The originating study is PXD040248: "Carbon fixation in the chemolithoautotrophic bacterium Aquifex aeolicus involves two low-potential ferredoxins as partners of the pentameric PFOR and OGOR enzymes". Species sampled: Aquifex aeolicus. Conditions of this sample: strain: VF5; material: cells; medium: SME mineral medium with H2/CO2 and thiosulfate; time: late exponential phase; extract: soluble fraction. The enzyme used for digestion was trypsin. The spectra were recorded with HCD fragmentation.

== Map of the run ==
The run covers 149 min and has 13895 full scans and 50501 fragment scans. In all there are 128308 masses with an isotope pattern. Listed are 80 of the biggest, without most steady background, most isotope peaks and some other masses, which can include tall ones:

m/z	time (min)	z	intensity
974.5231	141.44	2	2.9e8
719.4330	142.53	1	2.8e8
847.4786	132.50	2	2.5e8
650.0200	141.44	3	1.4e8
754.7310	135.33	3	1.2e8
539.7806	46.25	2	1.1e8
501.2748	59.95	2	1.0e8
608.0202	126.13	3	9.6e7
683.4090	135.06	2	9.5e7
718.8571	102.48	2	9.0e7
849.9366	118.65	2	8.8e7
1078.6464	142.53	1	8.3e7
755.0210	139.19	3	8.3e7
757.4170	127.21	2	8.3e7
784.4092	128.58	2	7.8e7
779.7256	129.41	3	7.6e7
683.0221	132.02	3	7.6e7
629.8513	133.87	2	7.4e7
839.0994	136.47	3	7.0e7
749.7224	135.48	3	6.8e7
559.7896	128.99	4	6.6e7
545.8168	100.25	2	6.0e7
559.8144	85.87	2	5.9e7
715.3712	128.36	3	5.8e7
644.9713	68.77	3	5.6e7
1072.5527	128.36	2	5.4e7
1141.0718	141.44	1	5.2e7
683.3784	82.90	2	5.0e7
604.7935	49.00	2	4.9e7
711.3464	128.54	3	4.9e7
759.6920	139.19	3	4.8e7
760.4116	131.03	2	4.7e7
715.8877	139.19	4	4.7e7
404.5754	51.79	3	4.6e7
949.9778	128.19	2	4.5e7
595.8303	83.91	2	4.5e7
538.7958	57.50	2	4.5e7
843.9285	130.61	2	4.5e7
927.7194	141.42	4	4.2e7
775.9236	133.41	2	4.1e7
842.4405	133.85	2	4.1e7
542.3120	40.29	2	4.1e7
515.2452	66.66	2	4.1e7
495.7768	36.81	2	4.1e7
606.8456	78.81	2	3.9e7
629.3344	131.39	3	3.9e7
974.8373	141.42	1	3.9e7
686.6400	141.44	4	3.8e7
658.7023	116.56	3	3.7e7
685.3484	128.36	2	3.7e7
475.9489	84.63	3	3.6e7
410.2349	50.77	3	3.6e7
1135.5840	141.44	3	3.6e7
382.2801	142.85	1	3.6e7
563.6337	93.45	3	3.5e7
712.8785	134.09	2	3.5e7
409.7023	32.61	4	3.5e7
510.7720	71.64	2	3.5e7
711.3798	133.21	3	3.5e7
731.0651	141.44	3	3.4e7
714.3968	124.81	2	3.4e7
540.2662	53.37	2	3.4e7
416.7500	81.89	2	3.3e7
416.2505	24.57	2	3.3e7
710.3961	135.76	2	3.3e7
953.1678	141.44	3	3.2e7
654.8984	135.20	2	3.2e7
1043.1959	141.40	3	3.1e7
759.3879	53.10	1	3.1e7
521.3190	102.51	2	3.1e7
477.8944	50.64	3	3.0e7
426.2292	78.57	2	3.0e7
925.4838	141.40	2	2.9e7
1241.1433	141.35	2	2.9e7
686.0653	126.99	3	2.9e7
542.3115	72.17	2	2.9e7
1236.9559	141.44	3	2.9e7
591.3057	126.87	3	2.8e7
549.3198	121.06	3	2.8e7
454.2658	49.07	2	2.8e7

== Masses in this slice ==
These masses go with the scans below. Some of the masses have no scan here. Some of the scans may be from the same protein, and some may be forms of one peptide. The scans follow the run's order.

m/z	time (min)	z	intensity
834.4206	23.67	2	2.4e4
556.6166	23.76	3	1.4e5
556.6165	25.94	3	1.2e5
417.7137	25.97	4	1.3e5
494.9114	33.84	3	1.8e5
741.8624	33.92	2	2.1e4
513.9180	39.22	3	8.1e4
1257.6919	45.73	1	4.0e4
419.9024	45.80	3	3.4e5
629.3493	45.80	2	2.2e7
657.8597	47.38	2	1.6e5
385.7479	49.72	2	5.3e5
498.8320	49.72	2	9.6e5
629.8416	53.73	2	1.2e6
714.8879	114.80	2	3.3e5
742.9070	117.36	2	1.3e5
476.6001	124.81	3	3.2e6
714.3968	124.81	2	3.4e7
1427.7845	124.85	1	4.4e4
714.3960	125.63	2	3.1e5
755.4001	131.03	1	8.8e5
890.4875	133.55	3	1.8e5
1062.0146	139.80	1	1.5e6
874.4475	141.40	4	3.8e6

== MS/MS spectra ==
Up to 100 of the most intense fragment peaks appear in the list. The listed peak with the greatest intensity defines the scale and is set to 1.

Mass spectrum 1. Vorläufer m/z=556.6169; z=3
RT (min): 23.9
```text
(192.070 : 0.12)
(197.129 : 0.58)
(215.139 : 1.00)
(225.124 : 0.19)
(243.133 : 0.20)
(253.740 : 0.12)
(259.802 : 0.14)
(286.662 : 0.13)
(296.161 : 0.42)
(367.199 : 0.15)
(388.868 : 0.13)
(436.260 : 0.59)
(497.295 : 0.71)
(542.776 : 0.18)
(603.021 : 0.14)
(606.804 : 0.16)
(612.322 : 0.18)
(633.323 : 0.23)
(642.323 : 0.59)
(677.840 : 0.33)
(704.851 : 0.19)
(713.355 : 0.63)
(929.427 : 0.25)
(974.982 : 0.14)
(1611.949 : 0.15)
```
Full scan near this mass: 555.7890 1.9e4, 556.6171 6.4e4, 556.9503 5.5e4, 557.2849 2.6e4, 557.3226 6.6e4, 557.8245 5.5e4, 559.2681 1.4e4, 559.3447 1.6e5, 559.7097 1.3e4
Peak annotations:
215.14: a2
225.12: b2-H2O
243.13: b2
296.16: b3-H2O
367.20: b4-H2O
497.30: y4
606.80: y10²⁺
612.32: y5
633.32: y11-H2O²⁺
642.32: y11²⁺
677.84: y12²⁺
704.85: y13-NH3²⁺
713.36: y13²⁺
Interpretation: EIAAAEIDKDDHRGK (good)

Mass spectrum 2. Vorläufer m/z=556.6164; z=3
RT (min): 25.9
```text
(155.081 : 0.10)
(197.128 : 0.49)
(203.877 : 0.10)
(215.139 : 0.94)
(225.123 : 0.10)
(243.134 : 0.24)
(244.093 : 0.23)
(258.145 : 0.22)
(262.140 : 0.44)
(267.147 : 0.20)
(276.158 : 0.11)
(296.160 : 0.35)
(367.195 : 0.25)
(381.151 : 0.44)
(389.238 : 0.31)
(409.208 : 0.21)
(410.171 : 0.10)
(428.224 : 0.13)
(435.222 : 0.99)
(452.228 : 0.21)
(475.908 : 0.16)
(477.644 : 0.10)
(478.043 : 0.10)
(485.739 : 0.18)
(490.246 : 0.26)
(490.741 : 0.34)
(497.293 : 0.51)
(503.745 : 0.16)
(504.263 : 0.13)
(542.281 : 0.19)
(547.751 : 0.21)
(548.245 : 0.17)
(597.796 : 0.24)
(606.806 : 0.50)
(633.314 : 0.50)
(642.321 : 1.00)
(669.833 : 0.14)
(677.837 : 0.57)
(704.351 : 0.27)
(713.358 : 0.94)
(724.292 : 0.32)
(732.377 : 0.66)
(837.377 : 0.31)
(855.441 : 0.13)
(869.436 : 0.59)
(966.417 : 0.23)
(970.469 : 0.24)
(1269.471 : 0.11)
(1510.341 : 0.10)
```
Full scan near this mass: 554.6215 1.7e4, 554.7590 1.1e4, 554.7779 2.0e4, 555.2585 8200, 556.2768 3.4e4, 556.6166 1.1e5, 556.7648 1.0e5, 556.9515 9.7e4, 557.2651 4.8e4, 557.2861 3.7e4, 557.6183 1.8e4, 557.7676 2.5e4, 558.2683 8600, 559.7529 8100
Same precursor as scan 1, but 2 min later. Recurring here: that scan's b2, y4, y10²⁺, y11²⁺, y12²⁺ and y13²⁺.
Peak annotations:
215.14: a2
225.12: b2-H2O
243.13: b2
296.16: b3-H2O
367.20: b4-H2O
428.22: y7²⁺
452.23: y12³⁺
475.91: y13³⁺
485.74: y8²⁺
497.29: y4
542.28: y9²⁺
597.80: y10-H2O²⁺
606.81: y10²⁺
633.31: y11-H2O²⁺
642.32: y11²⁺
677.84: y12²⁺
704.35: y13-H2O²⁺
713.36: y13²⁺
855.44: y7
970.47: y8
Interpretation: EIAAAEIDKDDHRGK (firm)
Further peaks fit a co-eluting peptide: DQHVEDLEK [z=2] - b2 244.09, y2 276.16, b3 381.15, y3 389.24, y4 504.26, b6 724.29, y6 732.38, b7 837.38, y7 869.44, b8 966.42

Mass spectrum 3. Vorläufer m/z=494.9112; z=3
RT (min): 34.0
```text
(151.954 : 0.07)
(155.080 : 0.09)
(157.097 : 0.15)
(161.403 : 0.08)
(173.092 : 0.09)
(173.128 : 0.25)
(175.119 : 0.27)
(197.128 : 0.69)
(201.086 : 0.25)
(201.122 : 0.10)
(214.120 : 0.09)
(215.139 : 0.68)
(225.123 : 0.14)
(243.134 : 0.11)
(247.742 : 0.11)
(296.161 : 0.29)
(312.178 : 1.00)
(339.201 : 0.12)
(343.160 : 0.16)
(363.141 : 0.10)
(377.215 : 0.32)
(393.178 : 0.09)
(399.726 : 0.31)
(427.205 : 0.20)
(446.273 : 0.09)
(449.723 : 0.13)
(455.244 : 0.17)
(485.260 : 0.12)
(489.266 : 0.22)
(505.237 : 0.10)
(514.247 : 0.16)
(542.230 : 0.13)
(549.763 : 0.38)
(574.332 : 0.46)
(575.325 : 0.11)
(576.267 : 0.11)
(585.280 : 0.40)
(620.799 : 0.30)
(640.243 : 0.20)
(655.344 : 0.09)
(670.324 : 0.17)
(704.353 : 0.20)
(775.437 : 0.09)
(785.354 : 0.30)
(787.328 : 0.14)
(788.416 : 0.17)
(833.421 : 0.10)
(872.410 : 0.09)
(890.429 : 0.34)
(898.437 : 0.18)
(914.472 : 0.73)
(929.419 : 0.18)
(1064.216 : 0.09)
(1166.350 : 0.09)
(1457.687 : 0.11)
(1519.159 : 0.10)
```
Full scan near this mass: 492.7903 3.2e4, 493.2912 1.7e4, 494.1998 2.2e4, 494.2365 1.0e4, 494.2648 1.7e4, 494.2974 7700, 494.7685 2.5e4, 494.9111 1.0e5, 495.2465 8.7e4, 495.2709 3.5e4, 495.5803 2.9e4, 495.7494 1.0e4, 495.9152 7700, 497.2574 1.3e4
Compared with scan 2, the neutral mass is about 185.12 Da lighter. Recurring here: that scan's b2. Shifted by that mass, divided by the ion's charge: scan 2's y4 to 312.18 (y2 here), y7 to 670.32 (y5 here), y8 to 785.35 (y6 here), y8²⁺ to 393.18 (y6²⁺ here), y9²⁺ to 449.72 (y7²⁺ here).
Peak annotations:
173.09: int AE-CO
175.12: y1
201.09: int AE
214.12: int AAA
215.14: a2
225.12: b2-H2O
243.13: b2
296.16: b3-H2O
312.18: y2
343.16: int AAAE
393.18: y6²⁺
427.21: y3
449.72: y7²⁺
505.24: y8-H2O²⁺
514.25: y8²⁺
542.23: y4
549.76: y9²⁺
620.80: y11²⁺
670.32: y5
785.35: y6
898.44: y7
Interpretation: EIAAAEIDKDDHR (firm)

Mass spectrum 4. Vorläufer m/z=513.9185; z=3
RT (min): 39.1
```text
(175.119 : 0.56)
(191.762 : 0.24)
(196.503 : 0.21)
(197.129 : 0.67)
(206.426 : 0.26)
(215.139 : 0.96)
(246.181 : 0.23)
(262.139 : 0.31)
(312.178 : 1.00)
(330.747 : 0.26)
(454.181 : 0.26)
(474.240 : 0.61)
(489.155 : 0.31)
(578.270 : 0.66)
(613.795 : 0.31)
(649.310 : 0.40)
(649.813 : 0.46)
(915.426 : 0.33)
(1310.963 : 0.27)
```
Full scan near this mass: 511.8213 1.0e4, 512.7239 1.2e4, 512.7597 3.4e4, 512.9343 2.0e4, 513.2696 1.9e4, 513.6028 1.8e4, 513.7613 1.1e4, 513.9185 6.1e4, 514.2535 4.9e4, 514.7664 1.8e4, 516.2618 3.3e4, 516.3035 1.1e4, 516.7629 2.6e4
Peak annotations:
175.12: y1
215.14: a2
312.18: y2
578.27: y9²⁺
613.80: y10²⁺
649.31: y11²⁺
649.81: y11²⁺ isotope
Interpretation: EIAAAEIDKD[Carbamidomethyl]DHR (speculative); alternatively EIAAAEID[Carbamidomethyl]KDDHR (speculative); alternatively EIAAAEIDKDD[Carbamidomethyl]HR (speculative); alternatively EIAAAE[Carbamidomethyl]IDKDDHR (speculative)
The site of the modification is ambiguous.

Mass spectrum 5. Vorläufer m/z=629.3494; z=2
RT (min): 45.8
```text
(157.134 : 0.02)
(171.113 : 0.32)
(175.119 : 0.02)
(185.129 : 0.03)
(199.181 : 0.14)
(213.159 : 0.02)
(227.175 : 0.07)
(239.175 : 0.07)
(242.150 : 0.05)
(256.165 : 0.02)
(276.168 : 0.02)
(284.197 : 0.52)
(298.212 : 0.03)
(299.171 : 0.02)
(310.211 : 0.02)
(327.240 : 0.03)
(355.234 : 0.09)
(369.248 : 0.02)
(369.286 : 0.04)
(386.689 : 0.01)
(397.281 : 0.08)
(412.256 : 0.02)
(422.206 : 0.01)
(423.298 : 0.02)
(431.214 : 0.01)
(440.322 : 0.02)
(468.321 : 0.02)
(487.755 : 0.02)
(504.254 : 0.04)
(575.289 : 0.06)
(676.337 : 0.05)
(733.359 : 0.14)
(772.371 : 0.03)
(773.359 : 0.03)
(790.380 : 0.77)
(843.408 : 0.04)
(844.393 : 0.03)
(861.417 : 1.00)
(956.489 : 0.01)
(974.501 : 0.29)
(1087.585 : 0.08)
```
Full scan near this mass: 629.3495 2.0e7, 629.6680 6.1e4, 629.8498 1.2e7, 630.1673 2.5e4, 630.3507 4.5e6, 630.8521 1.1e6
Peak annotations:
157.13: int IA-CO
171.11: b2
175.12: y1
185.13: int IA
199.18: int LI-CO
213.16: int VL
227.18: int LI
242.15: int IAG
276.17: y2
284.20: b3
298.21: int LIA
299.17: int IAGG
355.23: int LIAG
369.29: a4
386.69: y8-H2O²⁺
397.28: b4
422.21: y9-H2O²⁺
431.21: y9²⁺
440.32: a5
468.32: b5
487.76: y10²⁺
504.25: y4
575.29: y5
676.34: y6
733.36: y7
772.37: y8-H2O
773.36: y8-NH3
790.38: y8
843.41: y9-H2O
844.39: y9-NH3
861.42: y9
956.49: y10-H2O
974.50: y10
1087.59: y11
Interpretation: AVLIAGGTANNTR (firm)

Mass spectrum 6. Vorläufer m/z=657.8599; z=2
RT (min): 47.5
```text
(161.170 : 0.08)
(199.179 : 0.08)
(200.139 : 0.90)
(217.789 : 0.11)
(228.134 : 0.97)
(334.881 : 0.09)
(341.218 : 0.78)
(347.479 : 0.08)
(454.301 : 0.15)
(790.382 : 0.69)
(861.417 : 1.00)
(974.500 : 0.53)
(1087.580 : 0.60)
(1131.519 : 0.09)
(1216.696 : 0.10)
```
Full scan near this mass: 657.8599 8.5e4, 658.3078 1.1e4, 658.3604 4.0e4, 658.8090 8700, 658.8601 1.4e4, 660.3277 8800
Peak annotations:
200.14: a2
228.13: b2
341.22: b3
454.30: b4
790.38: y8
861.42: y9
974.50: y10
1087.58: y11
Interpretation: [Carbamidomethyl]-AVLIAGGTANNTR (tentative)

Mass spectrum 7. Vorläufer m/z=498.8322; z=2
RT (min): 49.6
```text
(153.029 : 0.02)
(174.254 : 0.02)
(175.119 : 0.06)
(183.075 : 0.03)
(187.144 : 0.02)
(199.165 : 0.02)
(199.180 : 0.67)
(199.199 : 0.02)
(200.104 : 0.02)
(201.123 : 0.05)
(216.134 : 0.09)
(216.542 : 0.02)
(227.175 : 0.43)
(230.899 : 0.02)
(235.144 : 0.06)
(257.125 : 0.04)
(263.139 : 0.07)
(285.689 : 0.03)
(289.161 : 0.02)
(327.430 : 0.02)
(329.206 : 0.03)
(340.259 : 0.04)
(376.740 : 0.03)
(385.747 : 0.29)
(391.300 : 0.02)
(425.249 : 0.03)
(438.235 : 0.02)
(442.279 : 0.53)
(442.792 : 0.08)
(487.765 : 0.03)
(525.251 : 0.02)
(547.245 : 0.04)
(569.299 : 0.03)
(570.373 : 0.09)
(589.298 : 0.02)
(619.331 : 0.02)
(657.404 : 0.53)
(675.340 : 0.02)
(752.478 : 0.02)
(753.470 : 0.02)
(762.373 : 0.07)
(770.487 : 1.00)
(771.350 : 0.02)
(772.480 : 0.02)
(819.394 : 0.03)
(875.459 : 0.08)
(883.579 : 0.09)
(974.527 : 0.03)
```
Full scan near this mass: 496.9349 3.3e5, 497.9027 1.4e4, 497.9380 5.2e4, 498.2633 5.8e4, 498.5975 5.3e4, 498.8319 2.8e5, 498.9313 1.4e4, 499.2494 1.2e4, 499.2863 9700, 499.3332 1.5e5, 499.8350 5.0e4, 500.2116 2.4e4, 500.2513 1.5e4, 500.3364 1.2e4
Peak annotations:
175.12: y1
199.18: a2
201.12: int LS
216.13: int SK
227.18: b2
285.69: y5²⁺
329.21: y6²⁺
340.26: b3
376.74: y7-H2O²⁺
385.75: y7²⁺
425.25: y4-NH3
442.28: y4
570.37: y5
657.40: y6
752.48: y7-H2O
770.49: y7
883.58: y8
Interpretation: IILSKPGIR (firm)

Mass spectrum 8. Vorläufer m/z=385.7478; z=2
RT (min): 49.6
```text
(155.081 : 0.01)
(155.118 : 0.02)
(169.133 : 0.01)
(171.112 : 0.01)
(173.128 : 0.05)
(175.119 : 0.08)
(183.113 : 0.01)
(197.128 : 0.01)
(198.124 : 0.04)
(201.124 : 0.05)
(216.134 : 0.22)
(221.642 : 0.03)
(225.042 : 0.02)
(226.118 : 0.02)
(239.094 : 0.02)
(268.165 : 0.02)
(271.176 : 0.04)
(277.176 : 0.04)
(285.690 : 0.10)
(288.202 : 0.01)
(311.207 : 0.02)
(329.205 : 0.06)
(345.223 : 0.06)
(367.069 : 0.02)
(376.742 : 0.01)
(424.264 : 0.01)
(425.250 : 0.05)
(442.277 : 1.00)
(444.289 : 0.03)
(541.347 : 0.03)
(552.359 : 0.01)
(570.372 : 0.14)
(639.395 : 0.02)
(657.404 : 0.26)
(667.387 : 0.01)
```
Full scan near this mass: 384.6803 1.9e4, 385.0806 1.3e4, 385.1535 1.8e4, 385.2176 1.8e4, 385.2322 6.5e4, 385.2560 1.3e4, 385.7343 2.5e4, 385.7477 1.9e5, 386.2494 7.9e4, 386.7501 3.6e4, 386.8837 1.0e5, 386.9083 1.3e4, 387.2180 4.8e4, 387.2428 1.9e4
Compared with scan 7, the neutral mass is about 226.17 Da lighter. The two peak together, so the shorter may have broken off the longer in the ion source. Recurring here: that scan's y1, y4, y5, y5²⁺, y6 and y6²⁺.
Peak annotations:
155.08: int PG
171.11: int GI
173.13: a2
175.12: y1
183.11: b2-H2O
198.12: int SK-H2O
201.12: b2
216.13: int SK
221.64: y4²⁺
268.17: int PGI
271.18: y2-NH3
277.18: y5-NH3²⁺
285.69: y5²⁺
288.20: y2
311.21: b3-H2O
329.21: y6²⁺
345.22: y3
376.74: precursor-H2O²⁺
424.26: y4-H2O
425.25: y4-NH3
442.28: y4
570.37: y5
639.40: y6-H2O
657.40: y6
Interpretation: LSKPGIR (firm)

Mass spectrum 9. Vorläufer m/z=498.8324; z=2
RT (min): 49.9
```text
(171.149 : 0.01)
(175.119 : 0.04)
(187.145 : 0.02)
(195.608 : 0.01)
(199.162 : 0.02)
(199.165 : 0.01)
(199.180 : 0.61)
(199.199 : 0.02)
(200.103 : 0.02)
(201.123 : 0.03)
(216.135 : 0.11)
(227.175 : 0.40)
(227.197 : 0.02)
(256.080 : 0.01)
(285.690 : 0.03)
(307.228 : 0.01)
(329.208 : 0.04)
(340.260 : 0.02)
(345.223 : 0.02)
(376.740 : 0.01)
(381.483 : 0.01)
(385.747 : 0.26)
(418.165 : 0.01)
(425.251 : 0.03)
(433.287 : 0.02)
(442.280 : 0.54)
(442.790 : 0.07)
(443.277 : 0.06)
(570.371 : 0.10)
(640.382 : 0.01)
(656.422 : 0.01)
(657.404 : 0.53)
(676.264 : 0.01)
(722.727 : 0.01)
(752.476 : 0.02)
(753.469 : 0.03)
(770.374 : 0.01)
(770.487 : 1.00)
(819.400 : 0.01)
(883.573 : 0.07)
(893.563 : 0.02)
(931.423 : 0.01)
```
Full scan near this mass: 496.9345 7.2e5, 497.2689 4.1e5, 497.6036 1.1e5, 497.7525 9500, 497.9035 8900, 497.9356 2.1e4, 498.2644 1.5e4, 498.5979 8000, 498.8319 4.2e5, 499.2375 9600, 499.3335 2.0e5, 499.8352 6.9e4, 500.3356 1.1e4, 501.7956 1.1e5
The same precursor as scan 7 and at about the same time. The peaks in common include scan 7's y4, y5, y5²⁺, y6, y6²⁺, y7, y7²⁺ and y8.
Peak annotations:
175.12: y1
199.18: a2
201.12: int LS
216.14: int SK
227.18: b2
285.69: y5²⁺
329.21: y6²⁺
340.26: b3
345.22: y3
376.74: y7-H2O²⁺
385.75: y7²⁺
425.25: y4-NH3
433.29: y8-H2O²⁺
442.28: y4
570.37: y5
640.38: y6-NH3
657.40: y6
752.48: y7-H2O
753.47: y7-NH3
770.49: y7
883.57: y8
Interpretation: IILSKPGIR (firm)

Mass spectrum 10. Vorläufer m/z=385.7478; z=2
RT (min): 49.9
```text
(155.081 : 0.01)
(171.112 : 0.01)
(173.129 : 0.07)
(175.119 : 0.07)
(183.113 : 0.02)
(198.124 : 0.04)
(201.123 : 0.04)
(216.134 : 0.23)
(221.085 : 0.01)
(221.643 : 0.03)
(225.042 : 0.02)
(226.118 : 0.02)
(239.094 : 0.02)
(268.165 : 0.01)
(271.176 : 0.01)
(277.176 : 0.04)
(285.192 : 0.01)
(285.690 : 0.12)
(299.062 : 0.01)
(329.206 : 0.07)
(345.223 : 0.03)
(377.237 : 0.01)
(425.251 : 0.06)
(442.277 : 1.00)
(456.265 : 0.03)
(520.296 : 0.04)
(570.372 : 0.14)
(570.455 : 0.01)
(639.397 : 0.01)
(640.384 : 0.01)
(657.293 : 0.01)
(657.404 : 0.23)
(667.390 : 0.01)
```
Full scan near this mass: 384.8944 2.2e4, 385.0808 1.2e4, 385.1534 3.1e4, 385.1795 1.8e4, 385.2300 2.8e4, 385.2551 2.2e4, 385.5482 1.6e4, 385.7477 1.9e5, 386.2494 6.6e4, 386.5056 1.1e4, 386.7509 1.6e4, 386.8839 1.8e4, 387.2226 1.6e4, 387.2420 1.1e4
Same precursor as scan 8 and at about the same time. Shared peaks include scan 8's y1, y3, y4, y4²⁺, y5, y5²⁺, y6 and y6²⁺.
Peak annotations:
155.08: int PG
171.11: int GI
173.13: a2
175.12: y1
183.11: b2-H2O
198.12: int SK-H2O
201.12: b2
216.13: int SK
221.64: y4²⁺
268.17: int PGI
271.18: y2-NH3
277.18: y5-NH3²⁺
285.69: y5²⁺
329.21: y6²⁺
345.22: y3
377.24: precursor-NH3²⁺
425.25: y4-NH3
442.28: y4
570.37: y5
639.40: y6-H2O
640.38: y6-NH3
657.40: y6
Interpretation: LSKPGIR (firm)

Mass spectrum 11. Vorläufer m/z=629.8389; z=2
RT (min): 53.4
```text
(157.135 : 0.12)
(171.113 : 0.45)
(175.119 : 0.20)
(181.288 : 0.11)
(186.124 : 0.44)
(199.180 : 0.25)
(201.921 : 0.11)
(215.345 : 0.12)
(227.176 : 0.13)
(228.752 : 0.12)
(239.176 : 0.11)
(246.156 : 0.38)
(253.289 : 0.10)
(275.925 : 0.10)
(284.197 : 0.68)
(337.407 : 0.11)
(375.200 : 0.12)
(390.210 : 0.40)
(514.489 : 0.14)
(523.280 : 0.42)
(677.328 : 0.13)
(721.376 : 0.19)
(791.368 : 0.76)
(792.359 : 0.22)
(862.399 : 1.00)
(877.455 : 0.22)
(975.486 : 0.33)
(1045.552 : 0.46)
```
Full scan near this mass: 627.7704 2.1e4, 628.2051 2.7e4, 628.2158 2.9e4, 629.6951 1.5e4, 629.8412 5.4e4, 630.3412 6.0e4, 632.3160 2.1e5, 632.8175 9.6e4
Compared with scan 5, this peptide measures about 0.98 Da heavier. Recurring here: that scan's b2, b3 and y1. Shifted by that mass: scan 5's y6 to 677.33, y8 to 791.37, y9 to 862.40, y10 to 975.49.
Peak annotations:
171.11: b2
175.12: y1
199.18: int LI-CO
227.18: int LI
284.20: b3
390.21: y3
677.33: y6
791.37: y8
862.40: y9
975.49: y10
Interpretation: AVLIAGGTAN[Deamidated]NTR (good)

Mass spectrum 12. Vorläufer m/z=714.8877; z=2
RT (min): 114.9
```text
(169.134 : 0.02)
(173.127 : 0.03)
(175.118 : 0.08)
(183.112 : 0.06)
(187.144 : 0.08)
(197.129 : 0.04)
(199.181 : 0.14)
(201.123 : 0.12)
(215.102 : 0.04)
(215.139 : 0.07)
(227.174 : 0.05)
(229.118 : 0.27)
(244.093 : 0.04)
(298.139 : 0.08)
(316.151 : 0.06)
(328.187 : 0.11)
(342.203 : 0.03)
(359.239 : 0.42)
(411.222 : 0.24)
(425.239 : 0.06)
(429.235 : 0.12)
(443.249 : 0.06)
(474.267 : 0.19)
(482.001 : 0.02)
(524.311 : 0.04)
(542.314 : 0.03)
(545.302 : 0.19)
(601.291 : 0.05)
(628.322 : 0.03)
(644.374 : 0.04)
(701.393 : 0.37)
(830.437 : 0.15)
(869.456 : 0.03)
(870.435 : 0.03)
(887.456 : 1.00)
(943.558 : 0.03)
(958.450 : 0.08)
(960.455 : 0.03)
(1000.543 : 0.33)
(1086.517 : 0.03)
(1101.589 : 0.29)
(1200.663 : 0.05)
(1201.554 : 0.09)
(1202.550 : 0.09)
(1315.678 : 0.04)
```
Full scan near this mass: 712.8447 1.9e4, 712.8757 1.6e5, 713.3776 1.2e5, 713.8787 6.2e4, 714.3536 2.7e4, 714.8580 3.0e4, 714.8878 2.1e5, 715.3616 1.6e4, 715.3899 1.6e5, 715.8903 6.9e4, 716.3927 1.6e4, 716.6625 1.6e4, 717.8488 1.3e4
Peak annotations:
175.12: y1
187.14: int TL-CO
197.13: int TL-H2O
201.12: a2
215.10: int DV
215.14: int TL
229.12: b2
244.09: int GEG
298.14: int DVT-H2O
316.15: int DVT
328.19: b3
359.24: y3
411.22: b4-H2O
429.24: b4
474.27: y4
524.31: b5-H2O
542.31: b5
545.30: y5
644.37: y6
701.39: y7
830.44: y8
869.46: y9-H2O
870.44: y9-NH3
887.46: y9
1000.54: y10
1101.59: y11
1200.66: y12
1315.68: y13
Interpretation: IDVTLGEGVAN[Deamidated]ALR (fair); alternatively IDVTLGEGVAN[Deamidated]AIR (speculative)
Leucine and isoleucine cannot be told apart here.

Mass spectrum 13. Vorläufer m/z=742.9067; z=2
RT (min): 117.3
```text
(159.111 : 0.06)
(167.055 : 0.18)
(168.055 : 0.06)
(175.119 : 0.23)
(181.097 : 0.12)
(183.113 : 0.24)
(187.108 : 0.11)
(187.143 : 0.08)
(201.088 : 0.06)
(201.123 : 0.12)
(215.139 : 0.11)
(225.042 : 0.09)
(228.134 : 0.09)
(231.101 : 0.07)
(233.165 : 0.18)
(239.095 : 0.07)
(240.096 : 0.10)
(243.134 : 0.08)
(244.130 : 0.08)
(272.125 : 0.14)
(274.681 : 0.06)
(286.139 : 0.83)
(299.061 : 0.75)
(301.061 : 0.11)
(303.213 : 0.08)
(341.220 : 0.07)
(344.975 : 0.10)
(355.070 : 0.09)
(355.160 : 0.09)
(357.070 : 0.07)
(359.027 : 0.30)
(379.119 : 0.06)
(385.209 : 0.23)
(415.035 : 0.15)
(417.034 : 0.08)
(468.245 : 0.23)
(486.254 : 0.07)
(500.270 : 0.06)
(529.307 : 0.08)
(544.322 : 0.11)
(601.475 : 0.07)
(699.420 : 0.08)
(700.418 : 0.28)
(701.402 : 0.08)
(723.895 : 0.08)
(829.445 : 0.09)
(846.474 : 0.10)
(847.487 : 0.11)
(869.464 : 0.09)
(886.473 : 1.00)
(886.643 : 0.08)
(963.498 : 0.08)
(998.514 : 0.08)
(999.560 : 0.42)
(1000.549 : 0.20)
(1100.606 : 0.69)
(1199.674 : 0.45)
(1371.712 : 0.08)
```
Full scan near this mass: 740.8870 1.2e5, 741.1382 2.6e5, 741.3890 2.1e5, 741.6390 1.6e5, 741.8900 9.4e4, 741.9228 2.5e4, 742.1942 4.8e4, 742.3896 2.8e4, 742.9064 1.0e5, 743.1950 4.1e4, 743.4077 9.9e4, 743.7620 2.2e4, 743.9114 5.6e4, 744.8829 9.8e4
Peak annotations:
175.12: y1
183.11: int VT-H2O
187.14: int TL-CO
201.12: int VT
215.14: int TL
228.13: int GVA
244.13: int D[Carbamidomethyl]V-CO
272.13: int D[Carbamidomethyl]V
286.14: b2
385.21: b3
468.25: b4-H2O
486.25: b4
544.32: y5
700.42: y7
829.45: y8
886.47: y9
999.56: y10
1100.61: y11
1199.67: y12
1371.71: y13
Interpretation: ID[Carbamidomethyl]VTLGEGVANALR (fair); alternatively ID[Carbamidomethyl]VTLGEGVANAIR (speculative); alternatively [Carbamidomethyl]-IDVTLGEGVANAIR (speculative)

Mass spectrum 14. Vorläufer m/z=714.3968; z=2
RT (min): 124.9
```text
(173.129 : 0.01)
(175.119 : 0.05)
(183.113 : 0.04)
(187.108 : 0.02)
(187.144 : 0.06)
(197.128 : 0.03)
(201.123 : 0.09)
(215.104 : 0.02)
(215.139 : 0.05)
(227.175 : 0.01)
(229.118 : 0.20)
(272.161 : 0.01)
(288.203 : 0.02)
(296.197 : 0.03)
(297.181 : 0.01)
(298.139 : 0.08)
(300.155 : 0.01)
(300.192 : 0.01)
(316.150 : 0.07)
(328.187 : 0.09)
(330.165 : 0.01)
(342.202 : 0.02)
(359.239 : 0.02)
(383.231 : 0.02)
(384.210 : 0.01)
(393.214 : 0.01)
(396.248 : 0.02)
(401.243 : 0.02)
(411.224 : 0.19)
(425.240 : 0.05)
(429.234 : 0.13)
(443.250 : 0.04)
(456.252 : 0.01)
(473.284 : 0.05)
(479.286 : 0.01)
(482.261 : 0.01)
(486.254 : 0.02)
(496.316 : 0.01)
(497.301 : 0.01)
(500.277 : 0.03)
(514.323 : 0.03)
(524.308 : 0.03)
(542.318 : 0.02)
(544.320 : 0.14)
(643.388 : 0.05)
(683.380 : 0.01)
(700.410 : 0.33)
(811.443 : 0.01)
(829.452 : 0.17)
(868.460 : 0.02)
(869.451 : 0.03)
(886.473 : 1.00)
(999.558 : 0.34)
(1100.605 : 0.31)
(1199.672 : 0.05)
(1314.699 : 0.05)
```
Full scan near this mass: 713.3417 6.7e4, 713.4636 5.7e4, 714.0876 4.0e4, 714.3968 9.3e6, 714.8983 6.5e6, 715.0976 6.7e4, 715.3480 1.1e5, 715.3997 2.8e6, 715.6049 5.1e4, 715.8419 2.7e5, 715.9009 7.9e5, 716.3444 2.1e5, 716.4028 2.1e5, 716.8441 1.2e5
Peak annotations:
175.12: y1
187.11: int DV-CO
187.14: int TL-CO
197.13: int TL-H2O
201.12: a2
215.10: int DV
215.14: int TL
229.12: b2
272.16: int TLG
288.20: y2
298.14: int DVT-H2O
300.16: int LGE
300.19: a3
316.15: int DVT
328.19: b3
359.24: y3
401.24: a4
411.22: b4-H2O
429.23: b4
456.25: y4-NH3
473.28: y4
500.28: y10²⁺
514.32: a5
524.31: b5-H2O
542.32: b5
544.32: y5
643.39: y6
683.38: y7-NH3
700.41: y7
811.44: y8-H2O
829.45: y8
868.46: y9-H2O
869.45: y9-NH3
886.47: y9
999.56: y10
1100.61: y11
1199.67: y12
1314.70: y13
Interpretation: IDVTLGEGVANALR (good); alternatively IDVTLGEGVANAIR (speculative)
Leucine and isoleucine cannot be told apart here.

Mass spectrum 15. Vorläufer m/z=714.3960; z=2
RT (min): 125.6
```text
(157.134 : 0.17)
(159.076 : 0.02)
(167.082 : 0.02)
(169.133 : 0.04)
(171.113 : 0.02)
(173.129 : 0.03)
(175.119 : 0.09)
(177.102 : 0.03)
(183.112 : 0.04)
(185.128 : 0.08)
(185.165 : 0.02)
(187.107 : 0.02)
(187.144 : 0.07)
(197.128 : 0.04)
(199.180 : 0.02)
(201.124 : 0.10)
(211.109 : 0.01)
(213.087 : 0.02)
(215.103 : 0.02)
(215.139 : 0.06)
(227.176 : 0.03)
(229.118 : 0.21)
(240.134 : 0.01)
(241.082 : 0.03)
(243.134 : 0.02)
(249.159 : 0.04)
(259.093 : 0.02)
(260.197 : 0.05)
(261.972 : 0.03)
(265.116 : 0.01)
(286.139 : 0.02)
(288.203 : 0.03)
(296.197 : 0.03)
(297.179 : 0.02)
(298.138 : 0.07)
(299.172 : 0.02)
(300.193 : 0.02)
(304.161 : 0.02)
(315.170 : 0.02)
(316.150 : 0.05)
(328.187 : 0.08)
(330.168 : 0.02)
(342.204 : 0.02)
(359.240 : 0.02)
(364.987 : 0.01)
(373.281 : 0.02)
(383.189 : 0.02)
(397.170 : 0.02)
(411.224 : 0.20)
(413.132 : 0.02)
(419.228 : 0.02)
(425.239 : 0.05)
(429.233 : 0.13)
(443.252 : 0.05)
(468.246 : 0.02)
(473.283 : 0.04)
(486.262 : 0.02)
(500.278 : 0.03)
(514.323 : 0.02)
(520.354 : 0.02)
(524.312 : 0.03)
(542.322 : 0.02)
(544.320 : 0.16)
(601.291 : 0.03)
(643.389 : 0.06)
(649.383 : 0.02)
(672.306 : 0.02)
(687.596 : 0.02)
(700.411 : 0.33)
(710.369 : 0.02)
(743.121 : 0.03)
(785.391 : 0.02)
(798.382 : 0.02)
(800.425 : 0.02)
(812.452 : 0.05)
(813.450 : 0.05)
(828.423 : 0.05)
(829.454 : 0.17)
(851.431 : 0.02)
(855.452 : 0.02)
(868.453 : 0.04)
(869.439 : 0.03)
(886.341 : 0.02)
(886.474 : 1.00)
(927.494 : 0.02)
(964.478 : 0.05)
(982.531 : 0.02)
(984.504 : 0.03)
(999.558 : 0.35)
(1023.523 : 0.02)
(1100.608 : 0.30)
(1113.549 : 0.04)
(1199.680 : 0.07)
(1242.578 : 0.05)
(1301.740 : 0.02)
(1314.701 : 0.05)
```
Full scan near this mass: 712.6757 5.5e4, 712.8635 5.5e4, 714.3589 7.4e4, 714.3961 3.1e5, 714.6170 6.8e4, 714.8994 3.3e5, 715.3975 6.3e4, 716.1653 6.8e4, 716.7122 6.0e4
The same precursor as scan 14. Shared peaks include scan 14's y7, y8, y9, y10, y10²⁺, y11, y12 and y13.
Peak annotations:
157.13: int AL-CO
171.11: int LG
175.12: y1
185.13: int AL
187.11: int DV-CO
187.14: int TL-CO
197.13: int TL-H2O
201.12: a2
211.11: b2-H2O
215.10: int DV
215.14: int TL
229.12: b2
286.14: int EGV
288.20: y2
298.14: int DVT-H2O
299.17: int NAL
300.19: a3
316.15: int DVT
328.19: b3
359.24: y3
411.22: b4-H2O
429.23: b4
473.28: y4
500.28: y10²⁺
514.32: a5
524.31: b5-H2O
542.32: b5
544.32: y5
643.39: y6
700.41: y7
710.37: b7-H2O
829.45: y8
886.47: y9
982.53: y10-NH3
999.56: y10
1100.61: y11
1199.68: y12
1314.70: y13
Interpretation: IDVTLGEGVANALR (good); alternatively IDVTLGEGVANAIR (speculative)
Leucine and isoleucine cannot be told apart here.

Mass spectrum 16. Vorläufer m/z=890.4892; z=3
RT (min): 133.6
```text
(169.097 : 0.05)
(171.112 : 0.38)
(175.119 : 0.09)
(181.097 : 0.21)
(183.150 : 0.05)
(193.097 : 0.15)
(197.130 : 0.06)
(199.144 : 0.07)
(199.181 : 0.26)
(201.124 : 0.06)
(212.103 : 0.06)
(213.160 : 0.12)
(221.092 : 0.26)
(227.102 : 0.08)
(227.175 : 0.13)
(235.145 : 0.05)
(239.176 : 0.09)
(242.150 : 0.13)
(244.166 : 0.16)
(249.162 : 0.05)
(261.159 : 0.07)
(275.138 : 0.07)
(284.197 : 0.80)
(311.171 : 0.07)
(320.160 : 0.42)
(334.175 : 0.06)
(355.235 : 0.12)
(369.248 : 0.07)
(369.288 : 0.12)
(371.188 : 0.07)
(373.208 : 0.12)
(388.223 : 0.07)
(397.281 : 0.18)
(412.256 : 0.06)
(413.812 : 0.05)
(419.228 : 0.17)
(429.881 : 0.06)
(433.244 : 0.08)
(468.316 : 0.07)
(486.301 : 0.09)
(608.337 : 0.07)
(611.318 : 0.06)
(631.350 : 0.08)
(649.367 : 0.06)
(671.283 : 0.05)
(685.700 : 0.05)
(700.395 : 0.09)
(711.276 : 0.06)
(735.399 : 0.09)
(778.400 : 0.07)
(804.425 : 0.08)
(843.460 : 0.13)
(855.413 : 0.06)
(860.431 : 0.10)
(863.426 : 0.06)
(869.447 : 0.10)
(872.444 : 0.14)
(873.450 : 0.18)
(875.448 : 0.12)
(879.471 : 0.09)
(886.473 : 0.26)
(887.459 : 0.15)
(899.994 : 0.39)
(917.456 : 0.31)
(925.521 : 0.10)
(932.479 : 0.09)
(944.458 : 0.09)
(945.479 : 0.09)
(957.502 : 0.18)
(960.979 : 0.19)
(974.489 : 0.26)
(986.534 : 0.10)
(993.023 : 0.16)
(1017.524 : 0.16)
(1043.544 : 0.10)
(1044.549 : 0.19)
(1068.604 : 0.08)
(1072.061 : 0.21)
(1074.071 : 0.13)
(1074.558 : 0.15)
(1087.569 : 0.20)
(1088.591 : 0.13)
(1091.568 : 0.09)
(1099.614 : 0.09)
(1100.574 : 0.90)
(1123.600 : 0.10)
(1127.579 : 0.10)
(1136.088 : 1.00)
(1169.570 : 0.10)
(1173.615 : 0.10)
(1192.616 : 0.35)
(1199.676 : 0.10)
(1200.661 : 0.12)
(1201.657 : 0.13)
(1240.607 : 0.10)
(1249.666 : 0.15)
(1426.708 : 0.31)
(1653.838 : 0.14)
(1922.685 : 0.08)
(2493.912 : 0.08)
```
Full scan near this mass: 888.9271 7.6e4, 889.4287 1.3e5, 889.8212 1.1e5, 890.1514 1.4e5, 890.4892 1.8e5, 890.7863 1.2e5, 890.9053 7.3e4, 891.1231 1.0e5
Peak annotations:
171.11: b2
175.12: y1
242.15: int IAG
284.20: b3
355.24: int LIAG
369.29: a4
397.28: b4
468.32: b5
869.45: y9-NH3
886.47: y9
899.99: y17²⁺
957.50: y18²⁺
993.02: y19²⁺
1043.54: y20²⁺
1072.06: y21²⁺
1091.57: y22-H2O²⁺
1100.57: y22²⁺
1127.58: y23-NH3²⁺
1136.09: y23²⁺
1192.62: y24²⁺
1199.68: y12
Interpretation: AVLIAGGTAN[Deamidated]NTRIDVTLGEGVANALR as its M+2 isotope (fair); alternatively AVLIAGGTANNTRIDVTLGEGVAN[Deamidated]ALR as its M+2 isotope (speculative)

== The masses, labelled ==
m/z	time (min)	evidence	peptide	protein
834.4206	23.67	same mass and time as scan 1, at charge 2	EIAAAEIDKDDHRGK	sucC1
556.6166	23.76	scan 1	EIAAAEIDKDDHRGK	sucC1
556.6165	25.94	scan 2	EIAAAEIDKDDHRGK	sucC1
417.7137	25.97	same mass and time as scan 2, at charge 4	EIAAAEIDKDDHRGK	sucC1
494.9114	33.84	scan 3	EIAAAEIDKDDHR	sucC1
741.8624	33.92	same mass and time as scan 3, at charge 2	EIAAAEIDKDDHR	sucC1
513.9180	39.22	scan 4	EIAAAEIDKD[Carbamidomethyl]DHR (only a guess)	sucC1, if the peptide is right
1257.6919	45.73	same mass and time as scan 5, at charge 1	AVLIAGGTANNTR	sucC1
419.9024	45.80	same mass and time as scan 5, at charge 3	AVLIAGGTANNTR	sucC1
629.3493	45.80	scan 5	AVLIAGGTANNTR	sucC1
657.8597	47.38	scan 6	[Carbamidomethyl]-AVLIAGGTANNTR (only a guess)	sucC1, if the peptide is right
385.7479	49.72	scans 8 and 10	LSKPGIR	sucC1
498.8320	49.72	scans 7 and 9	IILSKPGIR	sucC1
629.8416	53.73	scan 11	AVLIAGGTAN[Deamidated]NTR	sucC1
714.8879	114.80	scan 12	IDVTLGEGVAN[Deamidated]ALR (I or L uncertain)	sucC1
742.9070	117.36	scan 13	ID[Carbamidomethyl]VTLGEGVANALR (site uncertain)	sucC1
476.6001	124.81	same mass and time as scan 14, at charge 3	IDVTLGEGVANALR	sucC1
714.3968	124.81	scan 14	IDVTLGEGVANALR	sucC1
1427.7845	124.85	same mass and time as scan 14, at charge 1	IDVTLGEGVANALR	sucC1
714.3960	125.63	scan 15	IDVTLGEGVANALR	sucC1
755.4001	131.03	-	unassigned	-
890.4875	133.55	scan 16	AVLIAGGTAN[Deamidated]NTRIDVTLGEGVANALR as its M+2 isotope (uncertain)	sucC1
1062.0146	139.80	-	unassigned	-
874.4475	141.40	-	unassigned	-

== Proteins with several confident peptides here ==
- Scans 1, 2, 3, 5, 7, 8, 9, 10, 11, 12, 13, 14, 15 and 16: 7 peptides of Succinyl-CoA ligase beta subunit (sucC1, O67330). These scans cover residues 240-254 and 310-345 of its 436 residues. Scans 4 and 6 may belong here too.